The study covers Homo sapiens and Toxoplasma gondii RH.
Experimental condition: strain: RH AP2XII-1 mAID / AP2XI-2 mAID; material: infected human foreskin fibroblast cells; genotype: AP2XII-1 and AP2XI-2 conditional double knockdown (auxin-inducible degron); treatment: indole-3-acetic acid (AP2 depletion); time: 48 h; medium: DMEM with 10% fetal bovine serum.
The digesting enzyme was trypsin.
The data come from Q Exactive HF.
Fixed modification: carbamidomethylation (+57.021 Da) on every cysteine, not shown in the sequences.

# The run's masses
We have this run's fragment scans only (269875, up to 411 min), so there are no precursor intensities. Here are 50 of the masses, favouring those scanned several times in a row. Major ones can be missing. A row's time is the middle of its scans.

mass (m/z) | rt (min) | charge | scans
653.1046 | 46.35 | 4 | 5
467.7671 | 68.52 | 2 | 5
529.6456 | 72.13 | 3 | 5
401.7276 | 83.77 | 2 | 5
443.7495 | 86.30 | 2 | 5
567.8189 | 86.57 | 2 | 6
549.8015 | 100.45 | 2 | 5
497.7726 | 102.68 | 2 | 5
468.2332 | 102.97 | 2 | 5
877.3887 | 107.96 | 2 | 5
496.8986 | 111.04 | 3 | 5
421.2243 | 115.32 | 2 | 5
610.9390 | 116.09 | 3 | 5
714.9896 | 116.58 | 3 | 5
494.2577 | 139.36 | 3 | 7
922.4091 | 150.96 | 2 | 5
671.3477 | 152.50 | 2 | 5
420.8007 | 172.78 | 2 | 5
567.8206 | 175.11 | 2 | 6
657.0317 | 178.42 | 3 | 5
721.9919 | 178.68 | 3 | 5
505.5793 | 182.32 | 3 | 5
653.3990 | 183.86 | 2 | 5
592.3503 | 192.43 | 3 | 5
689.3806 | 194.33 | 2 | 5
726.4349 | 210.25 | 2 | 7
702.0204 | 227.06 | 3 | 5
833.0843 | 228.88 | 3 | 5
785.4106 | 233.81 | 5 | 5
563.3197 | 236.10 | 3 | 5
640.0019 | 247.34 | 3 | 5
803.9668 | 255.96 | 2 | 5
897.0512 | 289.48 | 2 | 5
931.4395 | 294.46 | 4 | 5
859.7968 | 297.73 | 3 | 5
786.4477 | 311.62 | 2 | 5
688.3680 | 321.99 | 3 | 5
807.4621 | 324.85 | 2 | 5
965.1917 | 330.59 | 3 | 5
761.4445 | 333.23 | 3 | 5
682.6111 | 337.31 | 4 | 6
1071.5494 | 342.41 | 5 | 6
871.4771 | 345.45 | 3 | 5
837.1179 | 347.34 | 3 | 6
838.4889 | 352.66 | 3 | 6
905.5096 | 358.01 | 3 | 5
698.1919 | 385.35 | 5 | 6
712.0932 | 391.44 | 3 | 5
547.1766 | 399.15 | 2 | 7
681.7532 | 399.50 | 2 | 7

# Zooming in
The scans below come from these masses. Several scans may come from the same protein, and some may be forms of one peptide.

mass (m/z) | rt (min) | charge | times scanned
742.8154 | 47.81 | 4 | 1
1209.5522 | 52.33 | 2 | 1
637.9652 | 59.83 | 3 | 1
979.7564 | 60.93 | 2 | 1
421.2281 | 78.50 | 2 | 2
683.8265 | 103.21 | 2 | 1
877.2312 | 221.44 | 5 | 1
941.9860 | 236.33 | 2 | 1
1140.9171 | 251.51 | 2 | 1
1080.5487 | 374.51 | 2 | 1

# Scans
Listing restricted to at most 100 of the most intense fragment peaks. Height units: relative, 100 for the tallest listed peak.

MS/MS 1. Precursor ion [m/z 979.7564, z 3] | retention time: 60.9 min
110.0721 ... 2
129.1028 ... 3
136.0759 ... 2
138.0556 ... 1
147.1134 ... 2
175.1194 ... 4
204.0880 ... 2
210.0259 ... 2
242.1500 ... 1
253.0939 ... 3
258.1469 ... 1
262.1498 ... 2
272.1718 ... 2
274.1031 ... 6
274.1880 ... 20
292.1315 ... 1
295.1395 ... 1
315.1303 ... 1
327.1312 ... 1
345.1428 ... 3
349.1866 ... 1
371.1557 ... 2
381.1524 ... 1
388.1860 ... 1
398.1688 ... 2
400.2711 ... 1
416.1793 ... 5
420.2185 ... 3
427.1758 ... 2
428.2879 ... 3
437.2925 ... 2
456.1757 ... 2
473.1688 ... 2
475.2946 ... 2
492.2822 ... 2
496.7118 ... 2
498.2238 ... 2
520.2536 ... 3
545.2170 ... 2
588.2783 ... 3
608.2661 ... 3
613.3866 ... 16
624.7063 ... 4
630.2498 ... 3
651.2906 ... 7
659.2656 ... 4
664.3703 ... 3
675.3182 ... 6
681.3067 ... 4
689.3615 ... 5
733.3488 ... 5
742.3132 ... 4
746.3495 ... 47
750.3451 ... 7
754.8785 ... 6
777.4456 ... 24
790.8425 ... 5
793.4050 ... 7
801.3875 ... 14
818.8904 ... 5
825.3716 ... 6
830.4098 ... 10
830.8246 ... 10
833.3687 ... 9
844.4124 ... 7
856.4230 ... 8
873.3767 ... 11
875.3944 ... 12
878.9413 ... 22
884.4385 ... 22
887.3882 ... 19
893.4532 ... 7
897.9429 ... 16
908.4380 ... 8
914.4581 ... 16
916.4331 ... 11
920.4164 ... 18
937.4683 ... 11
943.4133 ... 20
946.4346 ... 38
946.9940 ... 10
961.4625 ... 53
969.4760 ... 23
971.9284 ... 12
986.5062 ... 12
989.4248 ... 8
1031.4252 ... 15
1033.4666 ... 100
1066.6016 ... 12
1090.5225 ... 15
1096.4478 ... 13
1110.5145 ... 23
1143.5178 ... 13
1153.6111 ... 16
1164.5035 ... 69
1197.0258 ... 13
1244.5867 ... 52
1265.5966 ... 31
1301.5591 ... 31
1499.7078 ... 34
Proposed sequence: TGDAAEGDKDAN[+0.9840]AAAGGYHMSAEPEMDVR
Est. probability: 80%
Other candidates: TGDAAEGDKDANAAAGGYHMSAEPEMDVR isolated at M+1, 10%
Source protein: Membrane occupation and recognition nexus protein MORN2 (TGRH88_015960, A0A7J6KCT5, Toxoplasma gondii)
Ion assignments under the best match: y1 +R = 175.1194 | y2 +V = 274.1880 | y4 +MD = 520.2536 | y6 +PE = 746.3495 | y7 +E = 875.3944 | y8 +A = 946.4346 | y9 +S = 1033.4666 | y10 +M = 1164.5035 | y11 +H = 1301.5591 | y11 2+ = 651.2906 | y15 2+ = 825.3716 | y19 2+ = 989.4248 | y23 2+ = 1197.0258 | b3 +TGD = 274.1031 | b4 +A = 345.1428 | b5 +A = 416.1793 | b6 +E = 545.2170 | b11 = 1031.4252 | b23 2+ = 1096.4478 | y17-H2O 2+ = 887.3882 | b4-H2O = 327.1312 | b5-H2O = 398.1688 | a5 = 388.1860 | internal GDAA = 315.1303 | internal HMSA = 427.1758 | internal PEMD = 473.1688 | immonium H = 110.0721 | immonium Y = 136.0759

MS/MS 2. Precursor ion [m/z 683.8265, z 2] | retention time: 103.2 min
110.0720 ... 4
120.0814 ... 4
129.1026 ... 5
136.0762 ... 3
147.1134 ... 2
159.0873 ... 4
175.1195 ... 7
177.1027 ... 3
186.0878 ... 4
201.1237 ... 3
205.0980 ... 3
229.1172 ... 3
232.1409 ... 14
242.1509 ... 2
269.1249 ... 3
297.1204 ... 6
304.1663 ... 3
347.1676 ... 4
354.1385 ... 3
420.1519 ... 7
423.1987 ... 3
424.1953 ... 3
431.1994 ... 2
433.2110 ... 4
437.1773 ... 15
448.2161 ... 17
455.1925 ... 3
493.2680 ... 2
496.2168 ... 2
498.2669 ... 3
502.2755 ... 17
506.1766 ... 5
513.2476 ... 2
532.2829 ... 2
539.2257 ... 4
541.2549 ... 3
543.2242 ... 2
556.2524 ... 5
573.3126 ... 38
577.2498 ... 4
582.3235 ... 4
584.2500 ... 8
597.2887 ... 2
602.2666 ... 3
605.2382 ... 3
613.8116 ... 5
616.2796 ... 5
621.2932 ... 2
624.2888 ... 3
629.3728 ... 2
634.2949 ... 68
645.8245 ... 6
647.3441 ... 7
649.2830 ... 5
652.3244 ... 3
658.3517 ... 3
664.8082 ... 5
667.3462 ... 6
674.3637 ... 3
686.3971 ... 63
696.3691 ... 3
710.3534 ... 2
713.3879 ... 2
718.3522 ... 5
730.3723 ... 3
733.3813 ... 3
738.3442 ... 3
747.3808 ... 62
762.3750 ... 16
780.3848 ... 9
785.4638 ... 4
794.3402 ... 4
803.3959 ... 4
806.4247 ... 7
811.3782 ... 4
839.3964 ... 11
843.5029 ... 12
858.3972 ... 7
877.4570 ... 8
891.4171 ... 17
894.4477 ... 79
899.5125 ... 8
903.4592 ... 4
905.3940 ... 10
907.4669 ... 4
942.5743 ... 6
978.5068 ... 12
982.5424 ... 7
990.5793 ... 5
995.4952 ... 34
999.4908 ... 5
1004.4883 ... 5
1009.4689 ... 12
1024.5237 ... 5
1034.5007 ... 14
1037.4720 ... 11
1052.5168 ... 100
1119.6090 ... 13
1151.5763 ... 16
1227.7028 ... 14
Proposed sequence: EGQGTFLWTDGR
Est. probability: 99%
Source protein: Membrane occupation and recognition nexus protein MORN2 (TGRH88_015960, A0A7J6KCT5, Toxoplasma gondii)
Ion assignments: y1 +R = 175.1195 | y2 +G = 232.1409 | y3 +D = 347.1676 | y4 +T = 448.2161 | y5 +W = 634.2949 | y6 +L = 747.3808 | y7 +F = 894.4477 | y8 +T = 995.4952 | y9 +G = 1052.5168 | y5-H2O = 616.2796 | y9-H2O = 1034.5007 | b3-H2O = 297.1204 | b4-H2O = 354.1385 | b5-H2O = 455.1925 | internal GQ = 186.0878 | immonium F = 120.0814

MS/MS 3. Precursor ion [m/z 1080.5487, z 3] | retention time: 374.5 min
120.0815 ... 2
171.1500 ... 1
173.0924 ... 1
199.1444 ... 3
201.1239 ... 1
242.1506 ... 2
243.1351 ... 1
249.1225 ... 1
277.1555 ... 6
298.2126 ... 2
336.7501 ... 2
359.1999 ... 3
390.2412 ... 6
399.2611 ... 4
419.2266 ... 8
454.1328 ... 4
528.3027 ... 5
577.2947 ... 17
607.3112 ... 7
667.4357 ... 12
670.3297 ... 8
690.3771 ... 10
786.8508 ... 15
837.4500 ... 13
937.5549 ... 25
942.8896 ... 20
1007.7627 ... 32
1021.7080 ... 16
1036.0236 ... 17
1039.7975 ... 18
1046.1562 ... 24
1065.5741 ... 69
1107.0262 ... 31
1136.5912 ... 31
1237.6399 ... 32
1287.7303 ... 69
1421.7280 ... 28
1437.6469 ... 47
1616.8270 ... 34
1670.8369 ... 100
Proposed sequence: unassigned

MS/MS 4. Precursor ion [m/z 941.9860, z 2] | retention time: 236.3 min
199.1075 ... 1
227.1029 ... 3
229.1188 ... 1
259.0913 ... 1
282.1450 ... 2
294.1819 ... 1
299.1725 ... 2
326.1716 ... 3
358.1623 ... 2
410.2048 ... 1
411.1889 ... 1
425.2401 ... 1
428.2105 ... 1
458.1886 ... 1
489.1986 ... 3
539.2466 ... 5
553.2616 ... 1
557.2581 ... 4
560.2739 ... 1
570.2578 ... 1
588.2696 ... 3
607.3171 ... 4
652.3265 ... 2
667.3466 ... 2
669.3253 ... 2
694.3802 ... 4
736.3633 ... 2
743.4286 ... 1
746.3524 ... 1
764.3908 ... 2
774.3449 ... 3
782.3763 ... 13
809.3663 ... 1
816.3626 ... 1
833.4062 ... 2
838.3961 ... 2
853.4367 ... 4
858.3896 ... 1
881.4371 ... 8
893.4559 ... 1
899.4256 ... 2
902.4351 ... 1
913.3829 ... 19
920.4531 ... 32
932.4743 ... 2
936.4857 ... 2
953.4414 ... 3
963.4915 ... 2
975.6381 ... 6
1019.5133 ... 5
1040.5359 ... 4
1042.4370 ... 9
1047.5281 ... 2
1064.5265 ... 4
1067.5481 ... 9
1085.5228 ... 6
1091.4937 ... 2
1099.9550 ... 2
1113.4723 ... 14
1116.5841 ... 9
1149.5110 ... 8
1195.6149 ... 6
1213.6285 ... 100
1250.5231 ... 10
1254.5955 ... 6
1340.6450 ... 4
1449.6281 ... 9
Proposed sequence: QAVEELPPVPEFDVWK
Est. probability: 90%
Source protein: Uncharacterized protein (BN1205_039140, B9QKS9, Toxoplasma gondii)
Ion assignments: y7 = 920.4531 | y8 +V = 1019.5133 | y9 +P = 1116.5841 | y10 +P = 1213.6285 | y10 2+ = 607.3171 | b3 +QAV = 299.1725 | b4 +E = 428.2105 | b5 +E = 557.2581 | y7-H2O = 902.4351 | y10-H2O = 1195.6149 | b3-NH3 = 282.1450 | b4-H2O = 410.2048 | b4-NH3 = 411.1889 | b5-H2O = 539.2466 | b6-H2O = 652.3265 | internal PE-CO = 199.1075 | internal PE = 227.1029 | internal VE = 229.1188 | internal EE = 259.0913 | internal PPV = 294.1819 | internal VPE = 326.1716 | internal VEE = 358.1623 | internal PEFD = 489.1986 | internal PEFDV = 588.2696 | internal PPVPEF = 667.3466 | internal PEFDVW = 774.3449

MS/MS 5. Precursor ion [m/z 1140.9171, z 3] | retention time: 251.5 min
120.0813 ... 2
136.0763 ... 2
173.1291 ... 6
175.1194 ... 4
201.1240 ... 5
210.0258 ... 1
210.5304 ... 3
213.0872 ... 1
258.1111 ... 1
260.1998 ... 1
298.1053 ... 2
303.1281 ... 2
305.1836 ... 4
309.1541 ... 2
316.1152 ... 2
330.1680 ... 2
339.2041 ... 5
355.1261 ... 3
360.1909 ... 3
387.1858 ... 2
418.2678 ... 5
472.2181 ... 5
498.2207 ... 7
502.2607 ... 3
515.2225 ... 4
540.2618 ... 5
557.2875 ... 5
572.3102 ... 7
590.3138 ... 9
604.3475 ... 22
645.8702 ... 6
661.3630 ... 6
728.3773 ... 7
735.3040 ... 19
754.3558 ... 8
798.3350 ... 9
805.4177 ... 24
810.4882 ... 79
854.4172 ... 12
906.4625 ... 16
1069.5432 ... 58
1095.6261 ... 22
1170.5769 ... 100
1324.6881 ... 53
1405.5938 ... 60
Proposed sequence: unassigned

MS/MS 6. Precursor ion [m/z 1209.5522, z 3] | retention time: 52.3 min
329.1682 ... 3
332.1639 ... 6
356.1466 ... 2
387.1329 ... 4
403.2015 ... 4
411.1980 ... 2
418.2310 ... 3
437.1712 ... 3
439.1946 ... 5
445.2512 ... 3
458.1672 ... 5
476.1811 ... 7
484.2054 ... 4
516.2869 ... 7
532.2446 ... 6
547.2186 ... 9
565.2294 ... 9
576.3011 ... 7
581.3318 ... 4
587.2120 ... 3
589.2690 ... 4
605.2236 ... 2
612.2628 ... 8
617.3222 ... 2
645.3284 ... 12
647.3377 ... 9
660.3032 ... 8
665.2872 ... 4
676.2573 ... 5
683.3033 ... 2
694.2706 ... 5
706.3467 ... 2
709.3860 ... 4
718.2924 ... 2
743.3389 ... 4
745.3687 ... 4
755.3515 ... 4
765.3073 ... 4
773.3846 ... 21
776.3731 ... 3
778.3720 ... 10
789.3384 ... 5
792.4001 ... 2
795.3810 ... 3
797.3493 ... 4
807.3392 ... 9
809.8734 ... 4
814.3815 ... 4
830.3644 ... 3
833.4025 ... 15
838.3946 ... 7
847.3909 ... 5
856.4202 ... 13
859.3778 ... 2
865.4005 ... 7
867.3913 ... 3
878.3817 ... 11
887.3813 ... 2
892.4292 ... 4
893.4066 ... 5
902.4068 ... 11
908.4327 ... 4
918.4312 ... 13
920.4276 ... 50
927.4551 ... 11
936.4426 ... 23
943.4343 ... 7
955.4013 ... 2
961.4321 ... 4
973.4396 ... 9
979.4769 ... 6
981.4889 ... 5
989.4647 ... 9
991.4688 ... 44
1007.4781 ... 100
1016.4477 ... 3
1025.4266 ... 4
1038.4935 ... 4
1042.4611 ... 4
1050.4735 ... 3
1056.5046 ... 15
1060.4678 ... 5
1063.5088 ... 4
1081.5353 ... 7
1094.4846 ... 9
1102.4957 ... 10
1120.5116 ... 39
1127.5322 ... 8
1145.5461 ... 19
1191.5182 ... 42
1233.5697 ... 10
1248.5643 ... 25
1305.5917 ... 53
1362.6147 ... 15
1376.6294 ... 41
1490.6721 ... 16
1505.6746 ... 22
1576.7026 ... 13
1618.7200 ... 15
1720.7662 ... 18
Proposed sequence: TEAHPELSAAPEEQQGGATGSAEAGGAEASGEAGTAEAK isolated at M+2
Est. probability: 99%
Source protein: Membrane occupation and recognition nexus protein MORN2 (TGRH88_015960, A0A7J6KCT5, Toxoplasma gondii)
Ion assignments: y4 = 418.2310 | y6 +GT = 576.3011 | y7 +A = 647.3377 | y8 +E = 776.3731 | y9 +G = 833.4025 | y10 +S = 920.4276 | y11 +A = 991.4688 | y12 +E = 1120.5116 | y14 +GA = 1248.5643 | y15 +G = 1305.5917 | y16 +A = 1376.6294 | y17 +E = 1505.6746 | y18 +A = 1576.7026 | y20 +GS = 1720.7662 | b4 = 439.1946 | b6 +PE = 665.2872 | b7 +L = 778.3720 | b8 +S = 865.4005 | b9 +A = 936.4426 | b10 +A = 1007.4781 | b12 +PE = 1233.5697 | b13 +E = 1362.6147 | b14 +Q = 1490.6721 | b15 +Q = 1618.7200 | b15 2+ = 809.8734 | b16 2+ +G = 838.3946 | b18 2+ +GA = 902.4068 | b22 2+ = 1060.4678 | y11-H2O = 973.4396 | y12-H2O = 1102.4957 | b8-H2O = 847.3909 | b9-H2O = 918.4312 | b10-H2O = 989.4647 | b18-H2O 2+ = 893.4066 | b21-NH3 2+ = 1016.4477 | a4 = 411.1980 | a10 = 979.4769 | internal PEE = 356.1466 | internal PEEQ = 484.2054 | internal PEEQQ = 612.2628

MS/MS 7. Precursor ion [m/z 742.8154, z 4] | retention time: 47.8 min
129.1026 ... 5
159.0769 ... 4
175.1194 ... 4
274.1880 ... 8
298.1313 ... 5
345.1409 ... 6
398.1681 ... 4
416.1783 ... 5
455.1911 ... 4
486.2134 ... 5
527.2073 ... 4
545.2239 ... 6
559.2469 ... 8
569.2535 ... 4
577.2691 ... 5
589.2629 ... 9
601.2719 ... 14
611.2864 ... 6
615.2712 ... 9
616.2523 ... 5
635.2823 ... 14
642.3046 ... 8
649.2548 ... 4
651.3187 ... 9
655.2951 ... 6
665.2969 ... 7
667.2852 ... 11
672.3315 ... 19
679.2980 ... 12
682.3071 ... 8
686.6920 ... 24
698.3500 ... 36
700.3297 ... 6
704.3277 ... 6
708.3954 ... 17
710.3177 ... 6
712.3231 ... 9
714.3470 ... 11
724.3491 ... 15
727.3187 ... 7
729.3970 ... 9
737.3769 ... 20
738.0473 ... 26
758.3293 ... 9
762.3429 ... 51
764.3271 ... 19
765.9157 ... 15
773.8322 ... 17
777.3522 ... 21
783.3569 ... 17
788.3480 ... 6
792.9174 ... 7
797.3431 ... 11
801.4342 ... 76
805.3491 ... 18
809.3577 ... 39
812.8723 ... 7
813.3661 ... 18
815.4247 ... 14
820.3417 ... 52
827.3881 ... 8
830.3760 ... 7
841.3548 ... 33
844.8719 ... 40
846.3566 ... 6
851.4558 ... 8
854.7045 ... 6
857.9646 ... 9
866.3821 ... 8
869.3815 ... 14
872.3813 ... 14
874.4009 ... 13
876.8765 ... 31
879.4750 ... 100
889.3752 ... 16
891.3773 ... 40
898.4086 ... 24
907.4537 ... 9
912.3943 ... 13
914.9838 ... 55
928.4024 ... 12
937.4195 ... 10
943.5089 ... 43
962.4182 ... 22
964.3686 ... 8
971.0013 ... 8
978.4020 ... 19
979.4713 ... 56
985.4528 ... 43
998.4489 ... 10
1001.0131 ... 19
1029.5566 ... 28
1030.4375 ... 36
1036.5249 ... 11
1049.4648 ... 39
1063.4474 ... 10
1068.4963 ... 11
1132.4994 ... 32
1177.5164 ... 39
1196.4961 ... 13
Proposed sequence: TGDAAEGDKDANAAAGGYHM[+15.9949]SAEPEM[+15.9949]DVR
Est. probability: 99%
Source protein: Membrane occupation and recognition nexus protein MORN2 (TGRH88_015960, A0A7J6KCT5, Toxoplasma gondii)
Ion assignments: y1 +R = 175.1194 | y2 +V = 274.1880 | y5 +EM[+15.9949]D = 665.2969 | y6 +P = 762.3429 | y7 +E = 891.3773 | y8 +A = 962.4182 | y9 +S = 1049.4648 | y10 +M[+15.9949] = 1196.4961 | y11 2+ +H = 667.2852 | y15 2+ = 841.3548 | y16 2+ +A = 876.8765 | y17 2+ +A = 912.3943 | b2 +TG = 159.0769 | b4 +DA = 345.1409 | b5 +A = 416.1783 | b6 +E = 545.2239 | y6-CH4SO = 698.3500 | y7-CH4SO = 827.3881 | y10-CH4SO = 1132.4994 | y16-CH4SO 2+ = 844.8719 | b5-H2O = 398.1681 | b6-H2O = 527.2073 | b14-H2O 2+ = 635.2823 | b18-H2O 2+ = 809.3577 | b22-H2O 2+ = 1030.4375

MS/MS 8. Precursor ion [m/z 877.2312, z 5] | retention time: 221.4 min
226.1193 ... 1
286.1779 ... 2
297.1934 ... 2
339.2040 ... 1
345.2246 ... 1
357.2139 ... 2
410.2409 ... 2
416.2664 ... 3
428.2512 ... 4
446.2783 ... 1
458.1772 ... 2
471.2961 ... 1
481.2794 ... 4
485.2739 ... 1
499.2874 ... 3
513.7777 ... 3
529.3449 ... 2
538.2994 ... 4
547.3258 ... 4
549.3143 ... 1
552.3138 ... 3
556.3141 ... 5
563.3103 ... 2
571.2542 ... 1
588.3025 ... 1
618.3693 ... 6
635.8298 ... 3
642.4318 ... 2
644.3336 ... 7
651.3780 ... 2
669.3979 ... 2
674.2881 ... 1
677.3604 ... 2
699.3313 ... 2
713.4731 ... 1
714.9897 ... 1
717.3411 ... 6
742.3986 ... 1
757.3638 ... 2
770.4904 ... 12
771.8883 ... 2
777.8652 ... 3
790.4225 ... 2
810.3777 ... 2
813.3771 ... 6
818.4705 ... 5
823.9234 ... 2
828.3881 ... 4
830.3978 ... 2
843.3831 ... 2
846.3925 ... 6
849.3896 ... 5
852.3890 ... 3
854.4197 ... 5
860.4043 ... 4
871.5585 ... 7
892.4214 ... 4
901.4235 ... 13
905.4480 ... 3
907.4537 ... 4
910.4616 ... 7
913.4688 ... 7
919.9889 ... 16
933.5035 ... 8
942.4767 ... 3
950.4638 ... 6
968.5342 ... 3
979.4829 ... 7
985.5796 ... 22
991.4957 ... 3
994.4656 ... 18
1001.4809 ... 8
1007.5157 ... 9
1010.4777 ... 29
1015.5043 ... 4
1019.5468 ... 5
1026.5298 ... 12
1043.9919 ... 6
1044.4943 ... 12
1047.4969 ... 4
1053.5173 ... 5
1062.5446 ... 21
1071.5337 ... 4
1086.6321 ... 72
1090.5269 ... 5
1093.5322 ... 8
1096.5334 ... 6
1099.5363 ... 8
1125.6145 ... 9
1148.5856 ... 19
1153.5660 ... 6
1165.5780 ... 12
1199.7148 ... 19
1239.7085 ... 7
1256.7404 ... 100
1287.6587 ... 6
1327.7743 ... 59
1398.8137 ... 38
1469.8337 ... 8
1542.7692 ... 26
Proposed sequence: SKKDEEPVLVEEDSSEWVVDDQPAKPASPQEDSLATWLK
Est. probability: 90%
Source protein: Uncharacterized protein (BN1205_039140, B9QKS9, Toxoplasma gondii)
Ion assignments: y3 +WLK = 446.2783 | y4 +T = 547.3258 | y5 +A = 618.3693 | y7 +SL = 818.4705 | y8 +D = 933.5035 | y9 +E = 1062.5446 | y11 +PQ = 1287.6587 | y11 2+ = 644.3336 | y14 +PAS = 1542.7692 | y14 2+ = 771.8883 | y17 2+ +PAK = 919.9889 | y21 2+ = 1148.5856 | b5 = 588.3025 | b6 +E = 717.3411 | b8 +PV = 913.4688 | b9 +L = 1026.5298 | b9 2+ = 513.7777 | b10 +V = 1125.6145 | b10 2+ = 563.3103 | b16 2+ = 901.4235 | b17 2+ +W = 994.4656 | b18 2+ +V = 1043.9919 | b19 2+ +V = 1093.5322 | y6-H2O 2+ = 357.2139 | y11-NH3 2+ = 635.8298 | y20-NH3 2+ = 1090.5269 | b6-H2O = 699.3313 | b15-NH3 2+ = 828.3881 | b16-H2O 2+ = 892.4214 | internal PAK = 297.1934 | internal PAKPAS = 552.3138 | b18 2+ iso1 = 1044.4943
Probable co-eluting peptide: TALAAAGLTNTGALIAGLR (2+), giving b3 = 286.1779 | y3 = 345.2246 | b5 = 428.2512 | b6 = 499.2874 | y5 = 529.3449 | y6 = 642.4318 | b8 = 669.3979 | y7 = 713.4731 | y8 = 770.4904 | y10 = 985.5796 | y11 = 1086.6321 | y12 = 1199.7148 | y13 = 1256.7404 | y14 = 1327.7743 | y15 = 1398.8137

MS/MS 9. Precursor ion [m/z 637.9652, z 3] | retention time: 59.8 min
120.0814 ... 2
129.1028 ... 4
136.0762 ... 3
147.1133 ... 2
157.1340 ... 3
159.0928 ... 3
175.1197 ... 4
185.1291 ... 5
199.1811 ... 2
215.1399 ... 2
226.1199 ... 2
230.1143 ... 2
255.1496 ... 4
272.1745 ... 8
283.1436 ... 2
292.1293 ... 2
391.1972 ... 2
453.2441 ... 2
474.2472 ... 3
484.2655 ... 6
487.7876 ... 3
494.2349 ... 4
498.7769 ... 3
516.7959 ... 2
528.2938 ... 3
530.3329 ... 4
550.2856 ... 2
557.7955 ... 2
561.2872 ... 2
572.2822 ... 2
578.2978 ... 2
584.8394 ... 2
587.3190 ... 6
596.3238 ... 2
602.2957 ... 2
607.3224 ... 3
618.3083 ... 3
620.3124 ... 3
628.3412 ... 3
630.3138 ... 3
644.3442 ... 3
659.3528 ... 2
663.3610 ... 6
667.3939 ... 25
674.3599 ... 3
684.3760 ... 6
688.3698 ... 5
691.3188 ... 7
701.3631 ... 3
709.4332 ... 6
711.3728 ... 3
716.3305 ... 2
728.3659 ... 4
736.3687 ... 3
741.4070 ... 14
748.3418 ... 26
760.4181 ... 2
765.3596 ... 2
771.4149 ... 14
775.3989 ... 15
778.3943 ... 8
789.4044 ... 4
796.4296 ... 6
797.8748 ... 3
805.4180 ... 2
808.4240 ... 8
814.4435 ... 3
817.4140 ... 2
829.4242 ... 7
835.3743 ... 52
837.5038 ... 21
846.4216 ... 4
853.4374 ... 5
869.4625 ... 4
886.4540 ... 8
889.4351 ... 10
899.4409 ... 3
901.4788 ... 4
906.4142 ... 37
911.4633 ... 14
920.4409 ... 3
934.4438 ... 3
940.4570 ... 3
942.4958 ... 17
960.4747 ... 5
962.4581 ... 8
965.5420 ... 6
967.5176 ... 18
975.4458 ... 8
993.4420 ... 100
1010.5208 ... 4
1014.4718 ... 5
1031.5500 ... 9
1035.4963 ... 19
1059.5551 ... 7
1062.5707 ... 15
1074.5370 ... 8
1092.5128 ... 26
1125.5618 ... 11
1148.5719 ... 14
Proposed sequence: WLEDNEDVDEHGQVVK
Est. probability: 90%
Source protein: Membrane occupation and recognition nexus protein MORN2 (TGRH88_015960, A0A7J6KCT5, Toxoplasma gondii)
Ion assignments: y1 +K = 147.1133 | y5 = 530.3329 | y6 +H = 667.3939 | y7 +E = 796.4296 | y8 +D = 911.4633 | y9 +V = 1010.5208 | y10 +D = 1125.5618 | y1-H2O = 129.1028 | a2 = 272.1745 | immonium W = 159.0928
Probable co-eluting peptide: ALVSASGGGWSER (2+), giving y1 = 175.1197 | b2 = 185.1291 | y3 = 391.1972 | y6 = 691.3188 | y7 = 748.3418 | y8 = 835.3743 | y9 = 906.4142 | y10 = 993.4420 | y11 = 1092.5128

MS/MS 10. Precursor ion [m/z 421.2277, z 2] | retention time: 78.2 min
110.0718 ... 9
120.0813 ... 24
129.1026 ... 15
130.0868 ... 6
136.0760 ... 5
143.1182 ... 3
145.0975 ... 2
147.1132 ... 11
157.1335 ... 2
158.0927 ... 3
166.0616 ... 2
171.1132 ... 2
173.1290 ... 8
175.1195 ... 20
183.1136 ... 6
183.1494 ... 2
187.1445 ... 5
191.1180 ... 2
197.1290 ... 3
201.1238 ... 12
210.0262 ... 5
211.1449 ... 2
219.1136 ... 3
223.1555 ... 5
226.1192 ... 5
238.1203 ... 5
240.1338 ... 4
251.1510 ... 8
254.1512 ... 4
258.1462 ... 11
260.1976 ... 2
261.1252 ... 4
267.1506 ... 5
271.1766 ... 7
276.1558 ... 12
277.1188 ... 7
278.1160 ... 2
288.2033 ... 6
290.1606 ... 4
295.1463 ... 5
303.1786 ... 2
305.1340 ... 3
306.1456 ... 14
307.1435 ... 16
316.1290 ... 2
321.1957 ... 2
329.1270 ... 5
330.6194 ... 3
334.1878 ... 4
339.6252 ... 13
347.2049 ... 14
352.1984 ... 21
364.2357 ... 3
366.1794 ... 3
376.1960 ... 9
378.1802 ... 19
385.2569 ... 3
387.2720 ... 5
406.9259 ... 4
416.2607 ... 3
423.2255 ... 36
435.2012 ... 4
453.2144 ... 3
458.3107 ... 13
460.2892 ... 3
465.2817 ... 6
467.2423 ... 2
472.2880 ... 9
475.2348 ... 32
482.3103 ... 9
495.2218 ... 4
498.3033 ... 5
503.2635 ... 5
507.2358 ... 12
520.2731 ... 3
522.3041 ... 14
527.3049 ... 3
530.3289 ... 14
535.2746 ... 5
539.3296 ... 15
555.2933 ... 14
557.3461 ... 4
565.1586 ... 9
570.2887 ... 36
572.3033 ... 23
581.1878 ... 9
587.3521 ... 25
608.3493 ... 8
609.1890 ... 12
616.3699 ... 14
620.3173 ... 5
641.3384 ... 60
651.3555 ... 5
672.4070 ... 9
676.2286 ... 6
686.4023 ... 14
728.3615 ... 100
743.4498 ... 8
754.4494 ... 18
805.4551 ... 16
Proposed sequence: LSAFFEK
Est. probability: 99%
Source protein: Uncharacterized protein (BN1205_039140, B9QKS9, Toxoplasma gondii)
Ion assignments: y1 +K = 147.1132 | y2 +E = 276.1558 | y3 +F = 423.2255 | y4 +F = 570.2887 | y5 +A = 641.3384 | y6 +S = 728.3615 | b2 +LS = 201.1238 | y1-H2O = 129.1026 | y1-NH3 = 130.0868 | y2-H2O = 258.1462 | b2-H2O = 183.1136 | b3-H2O = 254.1512 | a2 = 173.1290 | internal SAF = 306.1456 | internal AFF = 366.1794 | internal SAFF = 453.2144 | internal AFFE = 495.2218 | immonium F = 120.0813
Probable co-eluting peptide: KLSQDVEAVLR (3+), giving y1 = 175.1195 | y2 = 288.2033 | y3 = 387.2720 | y4 = 458.3107 | b5 = 572.3033 | y5 = 587.3521

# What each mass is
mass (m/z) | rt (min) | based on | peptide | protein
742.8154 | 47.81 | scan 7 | TGDAAEGDKDANAAAGGYHM[+15.9949]SAEPEM[+15.9949]DVR | Membrane occupation and recognition nexus protein MORN2 (A0A7J6KCT5)
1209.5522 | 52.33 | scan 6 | TEAHPELSAAPEEQQGGATGSAEAGGAEASGEAGTAEAK isolated at M+2 | Membrane occupation and recognition nexus protein MORN2 (A0A7J6KCT5)
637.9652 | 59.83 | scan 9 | WLEDNEDVDEHGQVVK | Membrane occupation and recognition nexus protein MORN2 (A0A7J6KCT5)
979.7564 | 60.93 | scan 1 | TGDAAEGDKDAN[+0.9840]AAAGGYHMSAEPEMDVR (uncertain) | Membrane occupation and recognition nexus protein MORN2 (A0A7J6KCT5)
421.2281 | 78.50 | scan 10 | LSAFFEK | Uncharacterized protein (B9QKS9)
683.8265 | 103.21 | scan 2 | EGQGTFLWTDGR | Membrane occupation and recognition nexus protein MORN2 (A0A7J6KCT5)
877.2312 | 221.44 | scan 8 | SKKDEEPVLVEEDSSEWVVDDQPAKPASPQEDSLATWLK | Uncharacterized protein (B9QKS9)
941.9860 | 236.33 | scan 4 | QAVEELPPVPEFDVWK | Uncharacterized protein (B9QKS9)
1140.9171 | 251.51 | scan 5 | unassigned | -
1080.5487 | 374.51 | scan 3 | unassigned | -

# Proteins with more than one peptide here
- Scans 1, 2, 6, 7 and 9: 4 peptides of Membrane occupation and recognition nexus protein MORN2 (TGRH88_015960, A0A7J6KCT5, Toxoplasma gondii). These scans cover residues 60-127, 323-334 and 371-386 of its 465 residues.
- Scans 4, 8 and 10: 3 peptides of Uncharacterized protein (BN1205_039140, B9QKS9, Toxoplasma gondii). These scans cover residues 4-10, 28-66 and 200-215 of its 250 residues.